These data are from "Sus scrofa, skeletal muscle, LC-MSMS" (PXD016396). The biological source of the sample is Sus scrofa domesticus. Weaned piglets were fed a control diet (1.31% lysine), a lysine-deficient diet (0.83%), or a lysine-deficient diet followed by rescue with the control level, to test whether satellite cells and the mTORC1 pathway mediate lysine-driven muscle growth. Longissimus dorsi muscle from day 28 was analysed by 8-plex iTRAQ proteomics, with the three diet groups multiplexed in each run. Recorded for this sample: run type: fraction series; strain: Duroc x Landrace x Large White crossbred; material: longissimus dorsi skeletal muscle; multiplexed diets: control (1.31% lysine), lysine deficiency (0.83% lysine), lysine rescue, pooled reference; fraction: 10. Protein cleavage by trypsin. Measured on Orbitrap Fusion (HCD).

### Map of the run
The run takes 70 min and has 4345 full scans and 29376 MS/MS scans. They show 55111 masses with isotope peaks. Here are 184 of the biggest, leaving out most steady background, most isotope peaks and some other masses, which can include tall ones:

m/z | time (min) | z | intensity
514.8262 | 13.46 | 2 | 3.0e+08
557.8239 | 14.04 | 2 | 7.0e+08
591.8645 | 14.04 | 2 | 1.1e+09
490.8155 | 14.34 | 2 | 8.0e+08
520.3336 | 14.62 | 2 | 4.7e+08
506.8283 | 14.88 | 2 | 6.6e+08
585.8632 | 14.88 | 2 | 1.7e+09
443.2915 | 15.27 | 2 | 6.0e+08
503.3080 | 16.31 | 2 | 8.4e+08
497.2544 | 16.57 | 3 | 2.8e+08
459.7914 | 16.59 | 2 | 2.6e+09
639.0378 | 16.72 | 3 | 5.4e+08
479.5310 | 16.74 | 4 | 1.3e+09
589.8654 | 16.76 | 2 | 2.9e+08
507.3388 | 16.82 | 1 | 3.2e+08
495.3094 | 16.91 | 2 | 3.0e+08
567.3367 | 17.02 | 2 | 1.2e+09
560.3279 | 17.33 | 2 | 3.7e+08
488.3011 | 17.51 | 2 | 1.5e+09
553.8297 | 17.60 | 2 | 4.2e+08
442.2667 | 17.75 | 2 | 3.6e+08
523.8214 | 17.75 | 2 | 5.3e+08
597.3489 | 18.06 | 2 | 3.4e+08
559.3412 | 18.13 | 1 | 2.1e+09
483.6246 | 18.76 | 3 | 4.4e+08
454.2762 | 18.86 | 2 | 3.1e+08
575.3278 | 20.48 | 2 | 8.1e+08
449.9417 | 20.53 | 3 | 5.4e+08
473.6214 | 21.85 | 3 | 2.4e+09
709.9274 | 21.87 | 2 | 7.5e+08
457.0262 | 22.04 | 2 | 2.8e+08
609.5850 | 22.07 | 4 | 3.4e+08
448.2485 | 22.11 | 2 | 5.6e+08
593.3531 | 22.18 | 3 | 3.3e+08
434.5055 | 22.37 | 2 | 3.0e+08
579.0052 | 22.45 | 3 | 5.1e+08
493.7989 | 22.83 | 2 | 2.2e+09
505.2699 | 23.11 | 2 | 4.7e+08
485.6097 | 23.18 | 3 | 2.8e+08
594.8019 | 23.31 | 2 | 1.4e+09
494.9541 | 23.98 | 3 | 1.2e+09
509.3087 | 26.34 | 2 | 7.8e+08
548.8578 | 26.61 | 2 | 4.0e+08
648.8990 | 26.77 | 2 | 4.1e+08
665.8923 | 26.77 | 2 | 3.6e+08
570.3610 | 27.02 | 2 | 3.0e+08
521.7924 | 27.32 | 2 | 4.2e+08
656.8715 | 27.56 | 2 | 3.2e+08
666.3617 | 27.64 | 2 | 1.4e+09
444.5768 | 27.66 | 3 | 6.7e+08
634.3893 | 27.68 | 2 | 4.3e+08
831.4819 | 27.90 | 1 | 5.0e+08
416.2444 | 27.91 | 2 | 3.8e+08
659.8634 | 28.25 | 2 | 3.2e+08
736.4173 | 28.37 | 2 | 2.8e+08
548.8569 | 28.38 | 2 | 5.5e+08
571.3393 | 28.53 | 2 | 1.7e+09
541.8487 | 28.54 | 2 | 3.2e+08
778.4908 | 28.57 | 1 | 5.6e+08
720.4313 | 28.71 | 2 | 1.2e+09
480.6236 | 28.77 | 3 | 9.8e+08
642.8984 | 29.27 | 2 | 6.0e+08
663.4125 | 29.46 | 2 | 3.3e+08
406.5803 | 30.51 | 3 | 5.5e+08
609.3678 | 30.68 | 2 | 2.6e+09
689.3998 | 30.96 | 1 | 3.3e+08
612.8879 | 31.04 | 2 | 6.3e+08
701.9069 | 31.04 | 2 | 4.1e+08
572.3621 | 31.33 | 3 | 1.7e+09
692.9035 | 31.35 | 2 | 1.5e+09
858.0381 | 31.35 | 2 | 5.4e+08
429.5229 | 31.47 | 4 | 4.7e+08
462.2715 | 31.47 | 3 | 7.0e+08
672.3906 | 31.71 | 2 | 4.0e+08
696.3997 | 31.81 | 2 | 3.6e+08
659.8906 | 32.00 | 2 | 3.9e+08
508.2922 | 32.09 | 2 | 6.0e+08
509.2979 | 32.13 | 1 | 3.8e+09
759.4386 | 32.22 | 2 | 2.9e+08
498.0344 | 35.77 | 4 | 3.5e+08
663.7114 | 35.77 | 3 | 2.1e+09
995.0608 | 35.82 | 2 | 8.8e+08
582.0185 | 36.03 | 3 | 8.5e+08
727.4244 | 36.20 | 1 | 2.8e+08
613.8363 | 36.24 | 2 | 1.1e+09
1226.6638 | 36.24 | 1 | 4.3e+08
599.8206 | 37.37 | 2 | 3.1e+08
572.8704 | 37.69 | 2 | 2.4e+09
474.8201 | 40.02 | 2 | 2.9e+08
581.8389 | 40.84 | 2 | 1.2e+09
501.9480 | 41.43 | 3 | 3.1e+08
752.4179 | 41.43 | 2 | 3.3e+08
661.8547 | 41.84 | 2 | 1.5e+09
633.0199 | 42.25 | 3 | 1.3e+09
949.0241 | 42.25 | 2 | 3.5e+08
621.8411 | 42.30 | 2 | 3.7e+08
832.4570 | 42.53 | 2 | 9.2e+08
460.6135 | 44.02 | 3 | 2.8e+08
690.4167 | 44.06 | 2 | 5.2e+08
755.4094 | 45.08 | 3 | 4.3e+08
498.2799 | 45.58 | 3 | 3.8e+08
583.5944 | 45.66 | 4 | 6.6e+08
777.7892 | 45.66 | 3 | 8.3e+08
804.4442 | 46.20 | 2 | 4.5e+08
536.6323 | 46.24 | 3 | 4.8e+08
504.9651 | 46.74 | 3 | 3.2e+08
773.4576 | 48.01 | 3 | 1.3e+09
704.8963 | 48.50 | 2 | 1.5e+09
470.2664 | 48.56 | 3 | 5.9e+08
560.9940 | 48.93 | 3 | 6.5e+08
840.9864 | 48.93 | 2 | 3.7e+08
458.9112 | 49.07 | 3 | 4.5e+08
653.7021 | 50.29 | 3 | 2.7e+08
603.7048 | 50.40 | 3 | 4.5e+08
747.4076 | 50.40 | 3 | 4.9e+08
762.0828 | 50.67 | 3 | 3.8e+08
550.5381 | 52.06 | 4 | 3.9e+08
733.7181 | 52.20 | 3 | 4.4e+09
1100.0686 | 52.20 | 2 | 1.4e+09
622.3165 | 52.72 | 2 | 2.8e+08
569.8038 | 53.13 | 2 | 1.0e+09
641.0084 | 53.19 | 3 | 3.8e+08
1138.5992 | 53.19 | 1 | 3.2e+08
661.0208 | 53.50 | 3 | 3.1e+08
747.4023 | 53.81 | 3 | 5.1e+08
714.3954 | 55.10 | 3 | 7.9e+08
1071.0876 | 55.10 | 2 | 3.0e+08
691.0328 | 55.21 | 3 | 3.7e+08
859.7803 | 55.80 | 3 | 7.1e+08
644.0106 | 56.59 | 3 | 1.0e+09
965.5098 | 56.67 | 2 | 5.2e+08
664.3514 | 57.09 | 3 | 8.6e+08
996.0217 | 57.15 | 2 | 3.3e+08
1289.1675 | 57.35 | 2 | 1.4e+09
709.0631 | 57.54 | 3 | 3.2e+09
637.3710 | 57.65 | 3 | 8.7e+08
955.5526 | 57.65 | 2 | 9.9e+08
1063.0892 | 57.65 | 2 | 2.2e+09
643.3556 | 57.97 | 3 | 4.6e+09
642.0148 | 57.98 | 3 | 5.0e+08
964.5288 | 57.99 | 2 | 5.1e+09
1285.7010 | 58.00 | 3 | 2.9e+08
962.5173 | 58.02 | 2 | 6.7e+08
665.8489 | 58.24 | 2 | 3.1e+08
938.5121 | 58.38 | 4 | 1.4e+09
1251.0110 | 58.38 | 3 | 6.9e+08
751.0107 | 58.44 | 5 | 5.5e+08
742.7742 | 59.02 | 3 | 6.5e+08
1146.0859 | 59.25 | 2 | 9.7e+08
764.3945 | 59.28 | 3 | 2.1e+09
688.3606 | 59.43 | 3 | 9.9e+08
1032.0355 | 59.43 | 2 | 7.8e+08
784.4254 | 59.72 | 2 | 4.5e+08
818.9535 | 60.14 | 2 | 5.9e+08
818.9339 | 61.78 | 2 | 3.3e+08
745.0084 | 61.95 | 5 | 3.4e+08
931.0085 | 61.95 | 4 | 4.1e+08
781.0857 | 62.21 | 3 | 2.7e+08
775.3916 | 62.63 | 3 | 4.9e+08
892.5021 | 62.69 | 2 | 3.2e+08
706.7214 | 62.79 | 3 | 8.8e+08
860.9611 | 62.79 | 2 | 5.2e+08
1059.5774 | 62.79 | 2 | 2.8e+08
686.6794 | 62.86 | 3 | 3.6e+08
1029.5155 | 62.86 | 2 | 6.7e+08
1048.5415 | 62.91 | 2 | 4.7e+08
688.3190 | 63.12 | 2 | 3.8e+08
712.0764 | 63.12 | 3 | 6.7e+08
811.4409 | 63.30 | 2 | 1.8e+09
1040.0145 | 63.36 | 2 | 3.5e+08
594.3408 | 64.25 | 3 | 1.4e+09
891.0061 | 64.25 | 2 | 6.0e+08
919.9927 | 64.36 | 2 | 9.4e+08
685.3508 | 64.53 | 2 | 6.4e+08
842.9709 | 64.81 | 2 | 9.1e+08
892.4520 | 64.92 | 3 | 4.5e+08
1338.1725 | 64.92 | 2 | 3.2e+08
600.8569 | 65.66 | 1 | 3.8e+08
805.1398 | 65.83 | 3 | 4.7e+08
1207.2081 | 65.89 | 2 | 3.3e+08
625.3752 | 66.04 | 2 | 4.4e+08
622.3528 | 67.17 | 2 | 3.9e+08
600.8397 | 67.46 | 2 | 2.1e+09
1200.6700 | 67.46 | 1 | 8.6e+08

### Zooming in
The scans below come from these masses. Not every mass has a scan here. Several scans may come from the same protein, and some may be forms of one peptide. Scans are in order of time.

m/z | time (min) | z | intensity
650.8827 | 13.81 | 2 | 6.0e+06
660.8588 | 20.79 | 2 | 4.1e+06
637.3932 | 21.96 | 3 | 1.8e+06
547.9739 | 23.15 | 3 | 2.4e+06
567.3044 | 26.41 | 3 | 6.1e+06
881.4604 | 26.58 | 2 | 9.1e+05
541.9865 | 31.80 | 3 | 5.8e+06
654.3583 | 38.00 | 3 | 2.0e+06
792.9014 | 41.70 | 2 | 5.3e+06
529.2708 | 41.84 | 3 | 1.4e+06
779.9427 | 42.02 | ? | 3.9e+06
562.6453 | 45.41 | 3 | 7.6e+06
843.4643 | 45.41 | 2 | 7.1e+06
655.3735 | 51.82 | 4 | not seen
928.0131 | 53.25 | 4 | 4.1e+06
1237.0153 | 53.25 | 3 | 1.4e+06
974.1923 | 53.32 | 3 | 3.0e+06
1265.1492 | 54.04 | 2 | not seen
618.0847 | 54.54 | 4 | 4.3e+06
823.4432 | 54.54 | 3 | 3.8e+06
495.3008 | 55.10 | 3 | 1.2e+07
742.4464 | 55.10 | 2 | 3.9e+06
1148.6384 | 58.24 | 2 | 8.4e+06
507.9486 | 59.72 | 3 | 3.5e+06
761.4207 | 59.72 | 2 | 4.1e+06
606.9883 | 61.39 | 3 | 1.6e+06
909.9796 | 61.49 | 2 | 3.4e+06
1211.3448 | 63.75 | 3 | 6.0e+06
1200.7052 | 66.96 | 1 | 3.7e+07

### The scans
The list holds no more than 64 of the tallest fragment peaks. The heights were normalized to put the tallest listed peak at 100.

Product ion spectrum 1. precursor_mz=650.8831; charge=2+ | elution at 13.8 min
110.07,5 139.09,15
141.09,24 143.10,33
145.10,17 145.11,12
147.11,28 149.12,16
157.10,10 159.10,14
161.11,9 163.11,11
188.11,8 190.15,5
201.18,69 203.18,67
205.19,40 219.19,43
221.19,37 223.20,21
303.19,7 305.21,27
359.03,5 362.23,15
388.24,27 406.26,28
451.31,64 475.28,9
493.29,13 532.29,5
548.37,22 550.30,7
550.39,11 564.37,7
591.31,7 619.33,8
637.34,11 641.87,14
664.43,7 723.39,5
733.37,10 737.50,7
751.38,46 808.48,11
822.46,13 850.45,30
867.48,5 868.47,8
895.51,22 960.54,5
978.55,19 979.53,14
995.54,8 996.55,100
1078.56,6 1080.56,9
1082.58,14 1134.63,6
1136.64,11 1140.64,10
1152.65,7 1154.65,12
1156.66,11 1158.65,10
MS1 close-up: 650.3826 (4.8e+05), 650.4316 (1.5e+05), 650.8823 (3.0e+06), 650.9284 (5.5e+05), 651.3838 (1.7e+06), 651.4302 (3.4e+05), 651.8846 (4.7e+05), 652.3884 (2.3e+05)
Best match: (+304.21)-TSGSNVK(+304.21) (confidence 98%)
Ions assigned:
406.26  b1
451.31  y1
475.28  b2-18
493.29  b2
532.29  b3-18
550.39  y2
619.33  b4-18
637.34  b4
641.87  p-18(2+)
664.43  y3
733.37  b5-18
751.38  b5
808.48  y5
822.46  a6
850.45  b6
895.51  y6

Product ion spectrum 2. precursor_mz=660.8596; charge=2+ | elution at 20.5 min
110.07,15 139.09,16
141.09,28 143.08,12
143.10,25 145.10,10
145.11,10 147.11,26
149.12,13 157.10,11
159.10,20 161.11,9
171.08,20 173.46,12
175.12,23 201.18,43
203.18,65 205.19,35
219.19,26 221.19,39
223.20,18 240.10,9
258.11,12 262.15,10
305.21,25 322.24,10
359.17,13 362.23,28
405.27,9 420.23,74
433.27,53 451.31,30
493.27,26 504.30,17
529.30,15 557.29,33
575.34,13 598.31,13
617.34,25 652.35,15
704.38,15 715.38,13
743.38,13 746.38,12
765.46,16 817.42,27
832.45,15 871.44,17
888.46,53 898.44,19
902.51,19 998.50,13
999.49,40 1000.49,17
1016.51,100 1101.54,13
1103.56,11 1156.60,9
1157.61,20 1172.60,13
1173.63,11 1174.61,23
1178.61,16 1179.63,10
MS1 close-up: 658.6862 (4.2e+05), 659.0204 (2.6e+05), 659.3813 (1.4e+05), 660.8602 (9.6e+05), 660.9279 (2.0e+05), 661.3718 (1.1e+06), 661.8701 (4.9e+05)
Best match: (+304.21)-QAAEQLNSR (confidence 99%)
Ions assigned:
175.12  y1
262.15  y2
359.17  y3-17
405.27  a1
433.27  b1
504.30  b2
575.34  b3
617.34  y5
652.35  p-17(2+)
704.38  b4
746.38  y6
817.42  y7
832.45  b5
871.44  y8-17
888.46  y8

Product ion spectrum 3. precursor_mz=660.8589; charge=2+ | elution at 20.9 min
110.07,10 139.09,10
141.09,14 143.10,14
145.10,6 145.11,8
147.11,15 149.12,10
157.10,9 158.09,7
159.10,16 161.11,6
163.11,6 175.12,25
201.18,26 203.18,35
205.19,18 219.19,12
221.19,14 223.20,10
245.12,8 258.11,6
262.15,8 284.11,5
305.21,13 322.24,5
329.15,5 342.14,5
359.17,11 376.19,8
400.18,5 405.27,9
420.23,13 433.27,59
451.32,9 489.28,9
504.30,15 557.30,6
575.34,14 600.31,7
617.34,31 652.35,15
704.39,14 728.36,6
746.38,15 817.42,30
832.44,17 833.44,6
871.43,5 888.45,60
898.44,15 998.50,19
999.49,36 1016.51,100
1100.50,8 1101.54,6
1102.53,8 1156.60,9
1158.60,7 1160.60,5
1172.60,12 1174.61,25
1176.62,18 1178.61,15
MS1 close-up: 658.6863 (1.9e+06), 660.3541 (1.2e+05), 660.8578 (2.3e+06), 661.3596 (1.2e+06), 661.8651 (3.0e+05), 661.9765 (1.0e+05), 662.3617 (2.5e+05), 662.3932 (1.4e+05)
Same precursor as scan 2 and at about the same time. Recurring here: that scan's b4, b5, y1, y2, y5, y6, y7 and y8.
Best match: (+304.21)-QAAEQLNSR (confidence 99%)
Ions assigned:
158.09  y1-17
175.12  y1
245.12  y2-17
262.15  y2
329.15  int(AEQ)
359.17  y3-17
376.19  y3
400.18  int(AAEQ)
405.27  a1
433.27  b1
489.28  y4
504.30  b2
575.34  b3
600.31  y5-17
617.34  y5
652.35  p-17(2+)
704.39  b4
728.36  y6-18
746.38  y6
817.42  y7
832.44  b5
871.43  y8-17
888.45  y8

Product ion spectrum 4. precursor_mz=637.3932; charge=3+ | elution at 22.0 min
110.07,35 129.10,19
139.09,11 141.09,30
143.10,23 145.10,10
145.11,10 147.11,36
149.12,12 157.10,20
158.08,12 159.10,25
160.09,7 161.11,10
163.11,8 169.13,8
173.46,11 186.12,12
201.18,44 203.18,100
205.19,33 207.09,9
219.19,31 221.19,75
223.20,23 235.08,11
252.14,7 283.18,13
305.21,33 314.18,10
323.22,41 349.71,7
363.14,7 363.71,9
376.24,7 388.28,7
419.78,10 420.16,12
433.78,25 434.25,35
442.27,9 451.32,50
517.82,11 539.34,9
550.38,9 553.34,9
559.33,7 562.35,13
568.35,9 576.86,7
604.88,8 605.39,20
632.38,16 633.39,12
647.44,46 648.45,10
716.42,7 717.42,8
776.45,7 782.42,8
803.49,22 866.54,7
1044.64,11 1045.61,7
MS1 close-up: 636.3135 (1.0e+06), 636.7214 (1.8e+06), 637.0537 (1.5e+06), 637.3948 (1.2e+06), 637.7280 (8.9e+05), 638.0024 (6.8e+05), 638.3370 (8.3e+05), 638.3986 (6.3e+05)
Best match: (+304.21)-EK(+304.21)PATQPVK(+304.21) (confidence 99%)
Ions assigned:
433.78  b2(2+)
434.25  b1
451.32  y1
517.82  b4(2+)
550.38  y2
559.33  b5-18(2+)
568.35  b5(2+)
632.38  b6(2+)
647.44  y3
866.54  b2
1044.64  y7

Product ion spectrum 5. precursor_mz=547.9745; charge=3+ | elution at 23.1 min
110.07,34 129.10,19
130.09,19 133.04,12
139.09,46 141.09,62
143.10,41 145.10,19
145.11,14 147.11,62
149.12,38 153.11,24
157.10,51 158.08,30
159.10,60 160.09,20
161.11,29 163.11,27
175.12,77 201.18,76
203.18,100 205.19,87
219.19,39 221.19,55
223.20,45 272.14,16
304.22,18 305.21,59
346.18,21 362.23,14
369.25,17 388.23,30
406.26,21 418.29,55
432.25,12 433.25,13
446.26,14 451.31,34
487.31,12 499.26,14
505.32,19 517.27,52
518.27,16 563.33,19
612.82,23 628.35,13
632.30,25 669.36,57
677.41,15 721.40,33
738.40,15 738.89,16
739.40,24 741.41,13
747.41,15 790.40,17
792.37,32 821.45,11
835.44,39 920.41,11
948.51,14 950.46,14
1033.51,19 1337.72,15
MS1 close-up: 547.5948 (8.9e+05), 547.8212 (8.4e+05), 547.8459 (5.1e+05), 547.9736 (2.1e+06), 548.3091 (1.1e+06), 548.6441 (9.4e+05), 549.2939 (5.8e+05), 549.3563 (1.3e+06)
Best match: (+304.21)-IC(+57.02)K(+304.21)DEVNR (confidence 99%)
Ions assigned:
133.04  immonium C(cam)
175.12  y1
272.14  y2-17
388.23  y3
418.29  b1
499.26  y4-18
517.27  y4
563.33  b4(2+)
612.82  y7(2+)
632.30  y5

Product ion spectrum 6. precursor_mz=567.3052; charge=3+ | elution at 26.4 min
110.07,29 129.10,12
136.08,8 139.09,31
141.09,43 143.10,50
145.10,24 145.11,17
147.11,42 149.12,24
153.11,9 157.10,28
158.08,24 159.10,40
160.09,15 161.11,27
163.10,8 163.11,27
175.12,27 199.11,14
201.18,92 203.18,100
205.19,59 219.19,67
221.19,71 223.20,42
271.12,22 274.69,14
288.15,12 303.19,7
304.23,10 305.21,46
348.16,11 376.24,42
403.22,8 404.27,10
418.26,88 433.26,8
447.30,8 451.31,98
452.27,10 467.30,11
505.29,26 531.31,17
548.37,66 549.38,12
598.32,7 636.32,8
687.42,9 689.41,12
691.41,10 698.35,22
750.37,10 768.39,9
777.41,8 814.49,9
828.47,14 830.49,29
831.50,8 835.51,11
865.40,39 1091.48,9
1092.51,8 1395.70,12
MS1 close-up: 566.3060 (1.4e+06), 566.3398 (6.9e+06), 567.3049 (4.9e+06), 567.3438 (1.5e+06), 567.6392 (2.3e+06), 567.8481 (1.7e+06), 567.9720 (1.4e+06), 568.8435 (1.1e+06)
Best match: (+304.21)-AEMNDMRPK(+304.21) (confidence 99%)
Ions assigned:
274.69  y2(2+)
305.21  tag ion
376.24  b1
418.26  y4(2+)
451.31  y1
505.29  b2
548.37  y2
636.32  b3
750.37  b4
835.51  y4
865.40  b5

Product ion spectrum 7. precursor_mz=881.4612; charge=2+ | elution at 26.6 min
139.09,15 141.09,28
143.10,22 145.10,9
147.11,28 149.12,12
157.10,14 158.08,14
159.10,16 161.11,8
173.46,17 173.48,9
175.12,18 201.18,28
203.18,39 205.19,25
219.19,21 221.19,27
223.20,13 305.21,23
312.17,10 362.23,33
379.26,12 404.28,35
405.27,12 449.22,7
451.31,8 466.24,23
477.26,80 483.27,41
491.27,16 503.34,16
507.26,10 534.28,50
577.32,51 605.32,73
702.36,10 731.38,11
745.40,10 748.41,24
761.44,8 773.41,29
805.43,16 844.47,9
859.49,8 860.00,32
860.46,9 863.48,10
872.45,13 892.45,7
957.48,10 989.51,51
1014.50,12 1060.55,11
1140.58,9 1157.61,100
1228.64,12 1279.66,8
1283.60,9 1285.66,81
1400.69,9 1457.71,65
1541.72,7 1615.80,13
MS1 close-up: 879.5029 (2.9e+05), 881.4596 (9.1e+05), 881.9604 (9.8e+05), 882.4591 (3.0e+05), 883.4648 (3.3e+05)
Best match: (+304.21)-GDGAPAPSGPPAPGPGR (confidence 99%)
Ions assigned:
175.12  y1
312.17  y3-17
362.23  b1
466.24  y5-17
477.26  b2
483.27  y5
507.26  int(PAPSGP)
534.28  b3
577.32  a4
605.32  b4
702.36  b5
731.38  y8-17
748.41  y8
773.41  b6
805.43  y9
872.45  p-18(2+)
892.45  y10
957.48  b8
989.51  y11
1014.50  b9
1060.55  y12
1140.58  y13-17
1157.61  y13
1228.64  y14
1279.66  b12
1285.66  y15
1400.69  y16

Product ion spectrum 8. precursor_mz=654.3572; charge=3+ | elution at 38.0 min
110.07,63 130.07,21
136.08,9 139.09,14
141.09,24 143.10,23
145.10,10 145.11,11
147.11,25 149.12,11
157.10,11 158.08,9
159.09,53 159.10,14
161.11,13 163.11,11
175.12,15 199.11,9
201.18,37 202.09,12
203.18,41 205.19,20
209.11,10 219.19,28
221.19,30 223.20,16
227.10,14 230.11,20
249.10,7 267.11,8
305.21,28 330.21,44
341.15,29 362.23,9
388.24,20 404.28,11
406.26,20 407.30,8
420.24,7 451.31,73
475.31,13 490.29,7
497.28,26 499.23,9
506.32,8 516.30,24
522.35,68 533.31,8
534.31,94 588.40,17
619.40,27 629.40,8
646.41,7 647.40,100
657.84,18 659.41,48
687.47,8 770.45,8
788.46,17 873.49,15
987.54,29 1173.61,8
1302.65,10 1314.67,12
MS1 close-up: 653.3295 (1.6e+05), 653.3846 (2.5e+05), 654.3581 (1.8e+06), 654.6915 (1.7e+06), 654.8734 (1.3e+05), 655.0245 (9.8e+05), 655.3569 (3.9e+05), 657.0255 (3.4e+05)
Best match: (+304.21)-TQIPENWEHAK(+304.21) (confidence 99%)
Ions assigned:
110.07  immonium H
159.09  immonium W
199.11  int(PE-28)
227.10  int(PE)
330.21  y3(2+)
341.15  int(PEN)
406.26  b1
451.31  y1
506.32  a2
516.30  b2-18
522.35  y2
534.31  b2
619.40  a3
647.40  b3
657.84  y8(2+)
659.41  y3
770.45  y4-18
788.46  y4
873.49  b5
987.54  b6
1173.61  b7
1302.65  b8
1314.67  y8

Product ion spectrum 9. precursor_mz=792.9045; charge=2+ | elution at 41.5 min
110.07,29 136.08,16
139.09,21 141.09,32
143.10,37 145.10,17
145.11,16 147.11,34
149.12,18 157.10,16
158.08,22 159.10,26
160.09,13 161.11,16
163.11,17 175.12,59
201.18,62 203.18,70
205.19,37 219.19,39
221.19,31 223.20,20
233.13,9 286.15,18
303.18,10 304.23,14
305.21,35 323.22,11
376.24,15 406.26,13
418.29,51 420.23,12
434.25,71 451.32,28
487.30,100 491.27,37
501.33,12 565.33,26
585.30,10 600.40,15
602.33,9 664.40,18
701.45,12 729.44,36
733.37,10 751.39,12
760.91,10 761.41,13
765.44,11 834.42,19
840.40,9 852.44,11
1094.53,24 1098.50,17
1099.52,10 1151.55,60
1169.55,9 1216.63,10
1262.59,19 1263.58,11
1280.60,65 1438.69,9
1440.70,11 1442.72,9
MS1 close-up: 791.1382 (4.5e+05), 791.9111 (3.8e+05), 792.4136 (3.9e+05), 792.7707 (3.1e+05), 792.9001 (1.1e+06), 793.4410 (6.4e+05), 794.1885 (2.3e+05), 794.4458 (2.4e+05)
Best match: (+304.21)-EGPYTMDAIQR (confidence 99%)
Ions assigned:
136.08  immonium Y
175.12  y1
286.15  y2-17
303.18  y2
406.26  a1
434.25  b1
487.30  y4
491.27  b2
585.30  y5-17
602.33  y5
733.37  y6
751.39  b4
834.42  y7
852.44  b5
1094.53  y9
1098.50  b7
1151.55  y10
1169.55  b8

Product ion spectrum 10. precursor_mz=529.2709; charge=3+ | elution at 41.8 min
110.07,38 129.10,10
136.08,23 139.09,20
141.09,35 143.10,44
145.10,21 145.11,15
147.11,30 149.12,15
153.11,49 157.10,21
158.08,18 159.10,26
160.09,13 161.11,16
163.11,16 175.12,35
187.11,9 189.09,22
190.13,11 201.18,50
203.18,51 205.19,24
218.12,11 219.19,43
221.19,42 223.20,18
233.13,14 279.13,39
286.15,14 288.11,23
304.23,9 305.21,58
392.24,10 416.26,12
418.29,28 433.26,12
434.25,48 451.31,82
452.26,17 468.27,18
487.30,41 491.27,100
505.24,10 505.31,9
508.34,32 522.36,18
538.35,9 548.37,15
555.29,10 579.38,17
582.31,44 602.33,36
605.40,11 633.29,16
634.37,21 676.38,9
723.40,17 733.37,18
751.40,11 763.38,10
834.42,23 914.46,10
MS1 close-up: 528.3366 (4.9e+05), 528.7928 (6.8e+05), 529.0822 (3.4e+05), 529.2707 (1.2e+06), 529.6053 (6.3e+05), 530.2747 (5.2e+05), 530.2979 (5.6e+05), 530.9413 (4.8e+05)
Best match: (+304.21)-EGPYTMDAIQR via the M+1 peak (confidence 99%)
Ions assigned:
136.08  immonium Y
175.12  y1
286.15  y2-17
416.26  y3
434.25  b1
487.30  y4
491.27  b2
602.33  y5
723.40  a4
733.37  y6
751.40  b4
834.42  y7

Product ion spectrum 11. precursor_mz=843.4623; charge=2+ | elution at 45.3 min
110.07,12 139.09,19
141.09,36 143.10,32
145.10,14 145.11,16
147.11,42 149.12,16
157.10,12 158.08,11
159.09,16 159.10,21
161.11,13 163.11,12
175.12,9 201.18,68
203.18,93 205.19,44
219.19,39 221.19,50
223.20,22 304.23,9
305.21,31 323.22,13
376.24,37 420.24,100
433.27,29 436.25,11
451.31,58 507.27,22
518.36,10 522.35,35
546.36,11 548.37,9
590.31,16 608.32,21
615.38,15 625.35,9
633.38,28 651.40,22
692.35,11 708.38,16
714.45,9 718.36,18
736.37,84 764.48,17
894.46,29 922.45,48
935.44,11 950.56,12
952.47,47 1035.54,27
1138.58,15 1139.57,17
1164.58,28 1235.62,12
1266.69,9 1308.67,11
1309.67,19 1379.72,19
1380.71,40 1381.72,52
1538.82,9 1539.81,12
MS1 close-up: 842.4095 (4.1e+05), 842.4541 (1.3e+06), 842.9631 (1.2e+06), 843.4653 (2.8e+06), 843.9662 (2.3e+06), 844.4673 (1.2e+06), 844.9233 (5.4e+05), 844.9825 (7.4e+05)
Best match: (+304.21)-DSTQWLEAK(+304.21) (confidence 99%)
Ions assigned:
159.09  immonium W
420.24  b1
451.31  y1
507.27  b2
522.35  y2
590.31  b3-18
608.32  b3
633.38  y3-18
651.40  y3
708.38  a4
718.36  b4-18
736.37  b4
764.48  y4
894.46  a5
922.45  b5
950.56  y5
1035.54  b6
1164.58  b7
1235.62  b8
1266.69  y8

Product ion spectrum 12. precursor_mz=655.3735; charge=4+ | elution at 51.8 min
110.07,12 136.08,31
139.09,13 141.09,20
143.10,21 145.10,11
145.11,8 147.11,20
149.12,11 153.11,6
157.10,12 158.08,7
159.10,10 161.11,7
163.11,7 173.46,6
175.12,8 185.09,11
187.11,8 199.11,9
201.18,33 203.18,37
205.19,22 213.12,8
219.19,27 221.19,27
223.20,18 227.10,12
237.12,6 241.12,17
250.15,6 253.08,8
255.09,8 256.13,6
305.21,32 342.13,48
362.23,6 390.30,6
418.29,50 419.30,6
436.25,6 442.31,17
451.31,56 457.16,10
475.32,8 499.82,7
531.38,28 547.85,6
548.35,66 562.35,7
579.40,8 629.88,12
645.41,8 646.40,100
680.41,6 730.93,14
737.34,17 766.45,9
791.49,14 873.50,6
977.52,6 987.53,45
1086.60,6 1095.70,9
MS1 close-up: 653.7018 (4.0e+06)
Best match: (+304.21)-LLDPEDVATTYPDK(+304.21)K(+304.21) via the M+1 peak (confidence 60%) / (+304.21)-IIDPEDVATTYPDK(+304.21)K(+304.21) via the M+1 peak (confidence 40%)
These differ only by I and L, which have the same mass.
Ions assigned (best match):
136.08  immonium Y
199.11  int(PE-28)
227.10  int(PE)
342.13  int(DPE)
390.30  a1
418.29  b1
442.31  y2(2+)
451.31  y1
457.16  int(DPED)
499.82  y3(2+)
531.38  b2
548.35  y4(2+)
629.88  y5(2+)
646.40  b3
680.41  y6(2+)
730.93  y7(2+)
766.45  y8(2+)
873.50  y10(2+)
987.53  b6
1086.60  b7
1095.70  y4

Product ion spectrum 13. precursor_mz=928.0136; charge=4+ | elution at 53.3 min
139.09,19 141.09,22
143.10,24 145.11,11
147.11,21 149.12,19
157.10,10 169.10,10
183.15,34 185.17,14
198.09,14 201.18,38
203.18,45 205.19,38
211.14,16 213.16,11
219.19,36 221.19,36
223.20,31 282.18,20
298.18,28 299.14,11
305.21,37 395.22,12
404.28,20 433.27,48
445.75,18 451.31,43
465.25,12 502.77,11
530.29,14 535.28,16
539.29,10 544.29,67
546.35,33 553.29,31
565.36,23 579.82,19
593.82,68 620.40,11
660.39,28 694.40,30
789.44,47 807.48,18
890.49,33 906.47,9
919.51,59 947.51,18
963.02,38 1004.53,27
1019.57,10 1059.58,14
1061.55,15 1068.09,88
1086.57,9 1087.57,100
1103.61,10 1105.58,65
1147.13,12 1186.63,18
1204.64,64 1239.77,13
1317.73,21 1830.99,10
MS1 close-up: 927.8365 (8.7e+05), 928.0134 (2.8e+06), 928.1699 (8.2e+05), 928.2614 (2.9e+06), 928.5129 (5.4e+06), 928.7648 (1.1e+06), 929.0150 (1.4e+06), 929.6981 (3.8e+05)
Best match: (+304.21)-QLNETGGTVLVSAPISPEEQDK(+304.21)IENK(+304.21) (confidence 99%)
Ions assigned:
169.10  int(AP)
183.15  int(PI-28)
185.17  int(VL-28)
211.14  int(PI)
213.16  int(VL)
282.18  int(API)
298.18  int(PIS)
433.27  b1
451.31  y1
546.35  b2
565.36  y2
620.40  y5(2+)
660.39  b3
694.40  y3
789.44  b4
807.48  y4
890.49  b5
919.51  y10(2+)
947.51  b6
963.02  y11(2+)
1004.53  b7
1019.57  y12(2+)
1059.58  y13-17(2+)
1068.09  y13(2+)
1087.57  b8-18
1103.61  y14(2+)
1105.58  b8
1147.13  y15(2+)
1186.63  b9-18
1204.64  b9
1239.77  y5
1317.73  b10

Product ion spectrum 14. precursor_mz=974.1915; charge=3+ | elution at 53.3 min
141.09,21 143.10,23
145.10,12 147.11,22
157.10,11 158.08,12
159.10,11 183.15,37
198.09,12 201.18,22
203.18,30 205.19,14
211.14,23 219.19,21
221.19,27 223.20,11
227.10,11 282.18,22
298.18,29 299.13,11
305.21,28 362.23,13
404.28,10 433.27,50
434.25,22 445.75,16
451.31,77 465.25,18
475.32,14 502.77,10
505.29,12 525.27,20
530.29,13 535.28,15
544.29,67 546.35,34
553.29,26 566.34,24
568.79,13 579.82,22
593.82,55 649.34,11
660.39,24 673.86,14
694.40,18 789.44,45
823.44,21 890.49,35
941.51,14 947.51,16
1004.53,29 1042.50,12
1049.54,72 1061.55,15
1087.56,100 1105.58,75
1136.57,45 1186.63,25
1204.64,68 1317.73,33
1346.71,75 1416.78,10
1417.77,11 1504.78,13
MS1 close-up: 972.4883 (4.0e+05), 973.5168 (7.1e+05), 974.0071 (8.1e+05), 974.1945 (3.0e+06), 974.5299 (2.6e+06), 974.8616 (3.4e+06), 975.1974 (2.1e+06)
Against scan 13, the neutral mass is about 788.47 Da lighter. The peaks in common include that scan's b4, b5, b6, b7, b8, b9, b10 and y1. Shifted by that mass, divided by the ion's charge: scan 13's y10(2+) to 525.27 (y6(2+) here), y11(2+) to 568.79 (y7(2+) here), y13(2+) to 673.86 (y9(2+) here).
Best match: (+304.21)-QLNETGGTVLVSAPISPEEQDK(+304.21) (confidence 99%)
Ions assigned:
183.15  int(PI-28)
211.14  int(PI)
227.10  int(PE)
282.18  int(API)
298.18  int(PIS)
433.27  b1
451.31  y1
525.27  y6(2+)
546.35  b2
566.34  y2
568.79  y7(2+)
660.39  b3
673.86  y9(2+)
694.40  y3
789.44  b4
823.44  y4
890.49  b5
947.51  b6
1004.53  b7
1049.54  y6
1087.56  b8-18
1105.58  b8
1136.57  y7
1186.63  b9-18
1204.64  b9
1317.73  b10
1346.71  y9
1416.78  b11
1504.78  y11

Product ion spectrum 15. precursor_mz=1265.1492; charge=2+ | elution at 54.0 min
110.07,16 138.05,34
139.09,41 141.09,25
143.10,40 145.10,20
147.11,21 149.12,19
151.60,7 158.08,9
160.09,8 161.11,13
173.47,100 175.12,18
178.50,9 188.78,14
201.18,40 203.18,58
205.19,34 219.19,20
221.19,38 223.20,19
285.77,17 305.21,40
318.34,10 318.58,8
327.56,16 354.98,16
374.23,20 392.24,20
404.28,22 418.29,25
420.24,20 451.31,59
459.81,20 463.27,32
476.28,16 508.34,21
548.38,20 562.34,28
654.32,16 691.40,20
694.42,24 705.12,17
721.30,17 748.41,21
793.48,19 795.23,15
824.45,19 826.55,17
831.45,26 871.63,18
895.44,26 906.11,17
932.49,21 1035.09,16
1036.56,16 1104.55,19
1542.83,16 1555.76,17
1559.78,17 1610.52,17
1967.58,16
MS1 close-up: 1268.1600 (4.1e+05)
Best match: (+304.21)-SAVEGM(+15.99)PSNLDSEVVWGK(+304.21) (confidence 99%)
Ions assigned:
305.21  tag ion
392.24  b1
451.31  y1
463.27  b2
508.34  y2
562.34  b3
691.40  b4
694.42  y3
748.41  b5
793.48  y4
895.44  b6

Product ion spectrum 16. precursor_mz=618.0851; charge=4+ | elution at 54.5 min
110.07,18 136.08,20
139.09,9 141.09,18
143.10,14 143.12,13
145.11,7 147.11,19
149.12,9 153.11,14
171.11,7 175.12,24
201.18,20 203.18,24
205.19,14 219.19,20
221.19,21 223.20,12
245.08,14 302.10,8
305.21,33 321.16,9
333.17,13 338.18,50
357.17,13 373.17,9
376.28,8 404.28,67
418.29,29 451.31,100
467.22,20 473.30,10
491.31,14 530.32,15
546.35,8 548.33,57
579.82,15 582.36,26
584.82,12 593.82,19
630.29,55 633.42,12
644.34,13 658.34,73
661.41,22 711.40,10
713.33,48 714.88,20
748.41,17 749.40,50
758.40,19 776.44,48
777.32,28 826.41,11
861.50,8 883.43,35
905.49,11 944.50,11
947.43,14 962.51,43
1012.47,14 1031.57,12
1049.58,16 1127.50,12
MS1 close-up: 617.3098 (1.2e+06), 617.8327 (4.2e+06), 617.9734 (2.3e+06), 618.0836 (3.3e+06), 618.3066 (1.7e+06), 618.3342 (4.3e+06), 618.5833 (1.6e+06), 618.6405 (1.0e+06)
Best match: (+304.21)-IQSDLTSHEISLEEMK(+304.21) via the M+1 peak (confidence 99%)
Ions assigned:
110.07  immonium H
418.29  b1
451.31  y1
467.22  int(SHEI)
546.35  b2
582.36  y2
584.82  b8-18(2+)
593.82  b8(2+)
658.34  b9(2+)
711.40  y3
714.88  b10(2+)
748.41  b4
749.40  b11-18(2+)
758.40  b11(2+)
861.50  b5
1031.57  b7-18
1049.58  b7

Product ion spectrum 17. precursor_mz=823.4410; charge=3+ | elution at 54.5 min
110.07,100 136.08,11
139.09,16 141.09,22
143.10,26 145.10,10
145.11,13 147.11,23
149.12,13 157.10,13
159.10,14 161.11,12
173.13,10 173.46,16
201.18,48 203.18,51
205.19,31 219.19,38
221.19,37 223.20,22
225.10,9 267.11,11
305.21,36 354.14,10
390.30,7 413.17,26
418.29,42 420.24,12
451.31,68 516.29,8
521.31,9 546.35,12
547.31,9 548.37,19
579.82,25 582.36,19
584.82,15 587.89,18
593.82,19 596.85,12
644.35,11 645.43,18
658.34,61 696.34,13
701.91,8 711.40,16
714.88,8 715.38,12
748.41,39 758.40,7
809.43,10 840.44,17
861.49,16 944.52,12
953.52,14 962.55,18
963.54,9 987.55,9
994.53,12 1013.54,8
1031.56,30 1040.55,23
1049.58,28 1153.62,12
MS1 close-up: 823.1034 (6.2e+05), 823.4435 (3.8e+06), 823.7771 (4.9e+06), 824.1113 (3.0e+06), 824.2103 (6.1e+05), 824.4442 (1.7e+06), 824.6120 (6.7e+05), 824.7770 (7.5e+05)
Best match: (+304.21)-IQSDLTSHEISLEEMK(+304.21) (confidence 99%)
Ions assigned:
110.07  immonium H
225.10  int(SH)
267.11  int(HE)
354.14  int(SHE)
390.30  a1
418.29  b1
451.31  y1
546.35  b2
582.36  y2
584.82  b8-18(2+)
593.82  b8(2+)
658.34  b9(2+)
711.40  y3
714.88  b10(2+)
715.38  b10(2+) M+1
748.41  b4
758.40  b11(2+)
840.44  y4
861.49  b5
944.52  b6-18
953.52  y5
962.55  b6
1031.56  b7-18
1040.55  y6
1049.58  b7

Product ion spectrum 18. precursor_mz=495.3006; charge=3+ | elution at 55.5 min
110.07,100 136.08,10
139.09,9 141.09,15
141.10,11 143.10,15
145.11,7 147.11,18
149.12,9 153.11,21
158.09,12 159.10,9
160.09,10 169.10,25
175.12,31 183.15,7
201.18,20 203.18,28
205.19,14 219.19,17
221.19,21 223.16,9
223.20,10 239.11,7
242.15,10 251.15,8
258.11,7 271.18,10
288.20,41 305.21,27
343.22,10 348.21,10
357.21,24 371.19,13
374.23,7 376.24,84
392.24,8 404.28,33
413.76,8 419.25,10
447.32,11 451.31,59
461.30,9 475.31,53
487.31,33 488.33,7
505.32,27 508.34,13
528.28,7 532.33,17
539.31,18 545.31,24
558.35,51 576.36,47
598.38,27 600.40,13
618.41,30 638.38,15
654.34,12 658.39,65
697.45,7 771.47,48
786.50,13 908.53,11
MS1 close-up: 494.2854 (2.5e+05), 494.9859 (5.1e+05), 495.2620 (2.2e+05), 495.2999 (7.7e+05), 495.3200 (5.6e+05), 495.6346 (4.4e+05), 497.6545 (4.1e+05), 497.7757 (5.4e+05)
Best match: (+304.21)-AVTHLLQELR (confidence 99%)
Ions assigned:
110.07  immonium H
158.09  y1-17
175.12  y1
223.16  int(HL-28)
239.11  int(TH)
242.15  int(LQ)
251.15  int(HL)
258.11  int(QE)
271.18  y2-17
288.20  y2
348.21  b4-18(2+)
357.21  b4(2+)
371.19  int(LQE)
376.24  b1
413.76  b5(2+)
447.32  a2
461.30  b6-18(2+)
475.31  b2
528.28  y4-17
545.31  y4
558.35  b3-18
576.36  b3
658.39  y5
771.47  y6
908.53  y7

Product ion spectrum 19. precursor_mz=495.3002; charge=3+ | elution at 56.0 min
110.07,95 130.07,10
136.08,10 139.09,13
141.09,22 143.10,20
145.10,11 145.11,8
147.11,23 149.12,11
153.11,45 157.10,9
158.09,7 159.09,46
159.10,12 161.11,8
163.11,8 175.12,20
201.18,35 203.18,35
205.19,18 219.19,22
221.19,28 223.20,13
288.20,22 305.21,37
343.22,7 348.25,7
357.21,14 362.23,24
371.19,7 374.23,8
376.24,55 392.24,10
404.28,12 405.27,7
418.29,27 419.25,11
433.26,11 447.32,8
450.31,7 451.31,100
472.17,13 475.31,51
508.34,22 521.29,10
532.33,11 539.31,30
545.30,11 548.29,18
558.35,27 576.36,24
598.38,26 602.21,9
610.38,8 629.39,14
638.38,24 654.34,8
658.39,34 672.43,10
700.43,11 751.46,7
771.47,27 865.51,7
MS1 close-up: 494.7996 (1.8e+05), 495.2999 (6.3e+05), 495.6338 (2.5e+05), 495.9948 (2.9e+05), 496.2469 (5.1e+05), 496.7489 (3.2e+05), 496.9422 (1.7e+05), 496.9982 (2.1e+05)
Same precursor as scan 18. Recurring here: that scan's b2, b3, b4(2+), y1, y2, y4, y5 and y6.
Best match: (+304.21)-AVTHLLQELR (confidence 99%)
Ions assigned:
110.07  immonium H
158.09  y1-17
175.12  y1
288.20  y2
348.25  a1
357.21  b4(2+)
376.24  b1
447.32  a2
475.31  b2
545.30  y4
558.35  b3-18
576.36  b3
658.39  y5
771.47  y6

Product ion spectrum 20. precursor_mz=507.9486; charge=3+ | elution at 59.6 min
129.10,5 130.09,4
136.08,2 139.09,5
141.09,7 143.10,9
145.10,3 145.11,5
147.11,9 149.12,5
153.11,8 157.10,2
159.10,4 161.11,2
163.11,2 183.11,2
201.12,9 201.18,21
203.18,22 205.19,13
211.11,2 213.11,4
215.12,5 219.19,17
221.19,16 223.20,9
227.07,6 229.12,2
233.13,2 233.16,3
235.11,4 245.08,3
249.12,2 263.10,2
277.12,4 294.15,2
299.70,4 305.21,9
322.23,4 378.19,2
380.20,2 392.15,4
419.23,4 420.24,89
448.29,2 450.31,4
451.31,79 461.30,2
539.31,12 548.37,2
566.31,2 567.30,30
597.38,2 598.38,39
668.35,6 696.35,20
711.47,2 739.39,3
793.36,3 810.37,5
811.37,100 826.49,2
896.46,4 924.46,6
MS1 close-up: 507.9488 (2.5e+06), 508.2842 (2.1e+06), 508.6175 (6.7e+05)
Best match: (+304.21)-DFEDLFK(+304.21) (confidence 99%)
Ions assigned:
201.12  int(DL-28)
227.07  int(ED-18)
229.12  int(DL)
245.08  int(ED)
249.12  int(FE-28)
277.12  int(FE)
299.70  y2(2+)
305.21  tag ion
392.15  int(FED)
420.24  b1
451.31  y1
539.31  a2
567.30  b2
598.38  y2
668.35  a3
696.35  b3
711.47  y3
793.36  b4-18
811.37  b4
826.49  y4
896.46  a5
924.46  b5

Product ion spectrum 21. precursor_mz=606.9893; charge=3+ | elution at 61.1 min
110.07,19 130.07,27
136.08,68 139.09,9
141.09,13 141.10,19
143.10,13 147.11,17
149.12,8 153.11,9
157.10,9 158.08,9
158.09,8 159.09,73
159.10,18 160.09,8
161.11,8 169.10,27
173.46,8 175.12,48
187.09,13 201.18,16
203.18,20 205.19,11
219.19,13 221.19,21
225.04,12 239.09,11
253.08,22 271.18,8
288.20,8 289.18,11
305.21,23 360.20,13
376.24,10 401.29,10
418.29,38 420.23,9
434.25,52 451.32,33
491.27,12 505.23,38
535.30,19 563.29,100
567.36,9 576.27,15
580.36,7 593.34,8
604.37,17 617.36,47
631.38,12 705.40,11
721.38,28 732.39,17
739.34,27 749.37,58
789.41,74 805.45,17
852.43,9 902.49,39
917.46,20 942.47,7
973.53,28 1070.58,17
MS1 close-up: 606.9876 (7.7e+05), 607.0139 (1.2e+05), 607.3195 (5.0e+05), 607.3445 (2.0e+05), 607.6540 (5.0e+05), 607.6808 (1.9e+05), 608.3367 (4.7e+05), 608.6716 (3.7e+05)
Best match: (+304.21)-EEWPALGDSEILR (confidence 99%)
Ions assigned:
141.10  int(PA-28)
158.09  y1-17
159.09  immonium W
169.10  int(PA)
175.12  y1
271.18  y2-17
288.20  y2
401.29  y3
434.25  b1
535.30  a2
563.29  b2
617.36  y5
721.38  a3
732.39  y6
749.37  b3
789.41  y7
902.49  y8
917.46  b5
973.53  y9
1070.58  y10
Likely co-fragmented peptide: (+304.21)-LWSNYLYTDNAR [z=3] - y3 360.20, y5 576.27, y6 739.34, b4 805.45, y7 852.43

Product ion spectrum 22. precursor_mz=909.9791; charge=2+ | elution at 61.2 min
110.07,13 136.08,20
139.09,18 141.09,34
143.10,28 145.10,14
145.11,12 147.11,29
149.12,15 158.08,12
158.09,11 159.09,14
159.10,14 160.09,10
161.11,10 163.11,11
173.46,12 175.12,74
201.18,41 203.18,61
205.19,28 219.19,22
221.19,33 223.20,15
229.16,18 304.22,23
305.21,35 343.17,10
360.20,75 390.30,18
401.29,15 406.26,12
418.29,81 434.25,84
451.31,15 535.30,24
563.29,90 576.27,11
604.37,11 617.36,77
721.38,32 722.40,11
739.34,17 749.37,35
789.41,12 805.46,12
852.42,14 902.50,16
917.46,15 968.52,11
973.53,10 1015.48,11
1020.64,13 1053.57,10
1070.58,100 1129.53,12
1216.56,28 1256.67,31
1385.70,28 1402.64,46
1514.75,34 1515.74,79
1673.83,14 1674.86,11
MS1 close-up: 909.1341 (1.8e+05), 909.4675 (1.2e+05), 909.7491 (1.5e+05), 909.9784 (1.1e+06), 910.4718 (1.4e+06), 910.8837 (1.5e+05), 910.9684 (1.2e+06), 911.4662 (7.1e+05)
The same neutral mass as scan 21, at another charge and at about the same time. Shared peaks include that scan's b5, y1, y3, y5, y7, y8, y9 and y10.
Best match: (+304.21)-EEWPALGDSEILR (confidence 99%)
Ions assigned:
158.09  y1-17
159.09  immonium W
175.12  y1
401.29  y3
406.26  a1
434.25  b1
535.30  a2
563.29  b2
617.36  y5
721.38  a3
749.37  b3
789.41  y7
902.50  y8
917.46  b5
973.53  y9
1053.57  y10-17
1070.58  y10
1256.67  y11
1385.70  y12
Likely co-fragmented peptide: (+304.21)-LWSNYLYTDNAR [z=2] - y3 360.20, y5 576.27, b2 604.37, y6 739.34, b4 805.46, y7 852.42, b5 968.52, y8 1015.48, y9 1129.53, y10 1216.56, y11 1402.64

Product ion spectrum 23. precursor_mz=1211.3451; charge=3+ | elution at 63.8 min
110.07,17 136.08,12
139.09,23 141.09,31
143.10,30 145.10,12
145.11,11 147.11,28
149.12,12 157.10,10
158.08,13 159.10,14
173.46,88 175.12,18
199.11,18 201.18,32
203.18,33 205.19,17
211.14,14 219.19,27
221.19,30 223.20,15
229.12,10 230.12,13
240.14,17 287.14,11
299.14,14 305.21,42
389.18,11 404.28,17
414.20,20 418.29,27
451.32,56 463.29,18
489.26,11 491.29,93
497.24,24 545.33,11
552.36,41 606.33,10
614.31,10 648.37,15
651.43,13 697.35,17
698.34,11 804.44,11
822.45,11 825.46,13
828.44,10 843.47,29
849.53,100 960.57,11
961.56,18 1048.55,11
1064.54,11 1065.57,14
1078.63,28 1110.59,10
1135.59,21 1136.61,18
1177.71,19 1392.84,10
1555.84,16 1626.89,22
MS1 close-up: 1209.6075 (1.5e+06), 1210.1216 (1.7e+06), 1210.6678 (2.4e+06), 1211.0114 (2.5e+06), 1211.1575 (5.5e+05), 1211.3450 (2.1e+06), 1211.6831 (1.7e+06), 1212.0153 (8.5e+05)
Best match: (+304.21)-WPGPTPGLTTIEAPTSQTVTLVTQPTVTK(+304.21) via the M+2 peak (confidence 90%)
Ions assigned:
414.20  int(PTSQ)
451.32  y1
463.29  a1
491.29  b1
552.36  y2
614.31  int(PTSQTV)
651.43  y3
825.46  b5-18
843.47  b5
849.53  y5
960.57  y6-17
961.56  y6-17 M+1
1078.63  y7
1177.71  y8

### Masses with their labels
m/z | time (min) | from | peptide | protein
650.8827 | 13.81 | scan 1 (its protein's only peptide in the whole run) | (+304.21)-TSGSNVK(+304.21) | ATP synthase F1 subunit epsilon (A0A8D0X6E8) (rests on one peptide)
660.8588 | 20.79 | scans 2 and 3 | (+304.21)-QAAEQLNSR | DMD
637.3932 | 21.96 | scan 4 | (+304.21)-EK(+304.21)PATQPVK(+304.21) | DMD
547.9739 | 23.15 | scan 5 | (+304.21)-IC(+57.02)K(+304.21)DEVNR | DMD
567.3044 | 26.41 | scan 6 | (+304.21)-AEMNDMRPK(+304.21) | DMD
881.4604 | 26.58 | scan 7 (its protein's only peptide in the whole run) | (+304.21)-GDGAPAPSGPPAPGPGR | REEP1 (rests on one peptide)
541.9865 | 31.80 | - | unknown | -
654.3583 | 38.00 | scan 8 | (+304.21)-TQIPENWEHAK(+304.21) | DMD
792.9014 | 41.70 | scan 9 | (+304.21)-EGPYTMDAIQR | DMD
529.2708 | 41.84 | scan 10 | (+304.21)-EGPYTMDAIQR via the M+1 peak | DMD
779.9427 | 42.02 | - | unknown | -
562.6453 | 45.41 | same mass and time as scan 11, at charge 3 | (+304.21)-DSTQWLEAK(+304.21) | DMD
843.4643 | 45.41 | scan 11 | (+304.21)-DSTQWLEAK(+304.21) | DMD
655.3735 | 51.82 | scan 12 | (+304.21)-LLDPEDVATTYPDK(+304.21)K(+304.21) via the M+1 peak (I or L uncertain) | DMD
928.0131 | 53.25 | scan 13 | (+304.21)-QLNETGGTVLVSAPISPEEQDK(+304.21)IENK(+304.21) | DMD
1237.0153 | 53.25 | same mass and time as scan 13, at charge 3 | (+304.21)-QLNETGGTVLVSAPISPEEQDK(+304.21)IENK(+304.21) | DMD
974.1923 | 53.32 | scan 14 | (+304.21)-QLNETGGTVLVSAPISPEEQDK(+304.21) | DMD
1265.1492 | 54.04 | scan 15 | (+304.21)-SAVEGM(+15.99)PSNLDSEVVWGK(+304.21) | DMD
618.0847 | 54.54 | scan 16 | (+304.21)-IQSDLTSHEISLEEMK(+304.21) via the M+1 peak | DMD
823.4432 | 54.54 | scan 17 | (+304.21)-IQSDLTSHEISLEEMK(+304.21) | DMD
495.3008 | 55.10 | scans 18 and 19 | (+304.21)-AVTHLLQELR | DMD
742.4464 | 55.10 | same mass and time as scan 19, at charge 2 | (+304.21)-AVTHLLQELR | DMD
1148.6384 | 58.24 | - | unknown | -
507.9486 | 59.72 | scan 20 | (+304.21)-DFEDLFK(+304.21) | DMD
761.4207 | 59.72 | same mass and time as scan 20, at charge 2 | (+304.21)-DFEDLFK(+304.21) | DMD
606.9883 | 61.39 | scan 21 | (+304.21)-EEWPALGDSEILR | DMD
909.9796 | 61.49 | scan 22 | (+304.21)-EEWPALGDSEILR | DMD
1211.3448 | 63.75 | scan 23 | (+304.21)-WPGPTPGLTTIEAPTSQTVTLVTQPTVTK(+304.21) via the M+2 peak | DMD
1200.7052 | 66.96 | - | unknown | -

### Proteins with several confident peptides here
- Scans 2, 3, 4, 5, 6, 8, 9, 10, 11, 12, 13, 14, 15, 16, 17, 18, 19, 20, 21, 22 and 23: 16 peptides of Dystrophin (DMD, Q5GN48). These scans cover residues 208-222, 799-807, 868-875, 1069-1081, 1409-1424, 1594-1611, 1718-1726, 2023-2029, 2126-2136, 2265-2290, 2381-2389, 2401-2410, 2413-2441, 2570-2578 and 2597-2607 of its 3674 residues.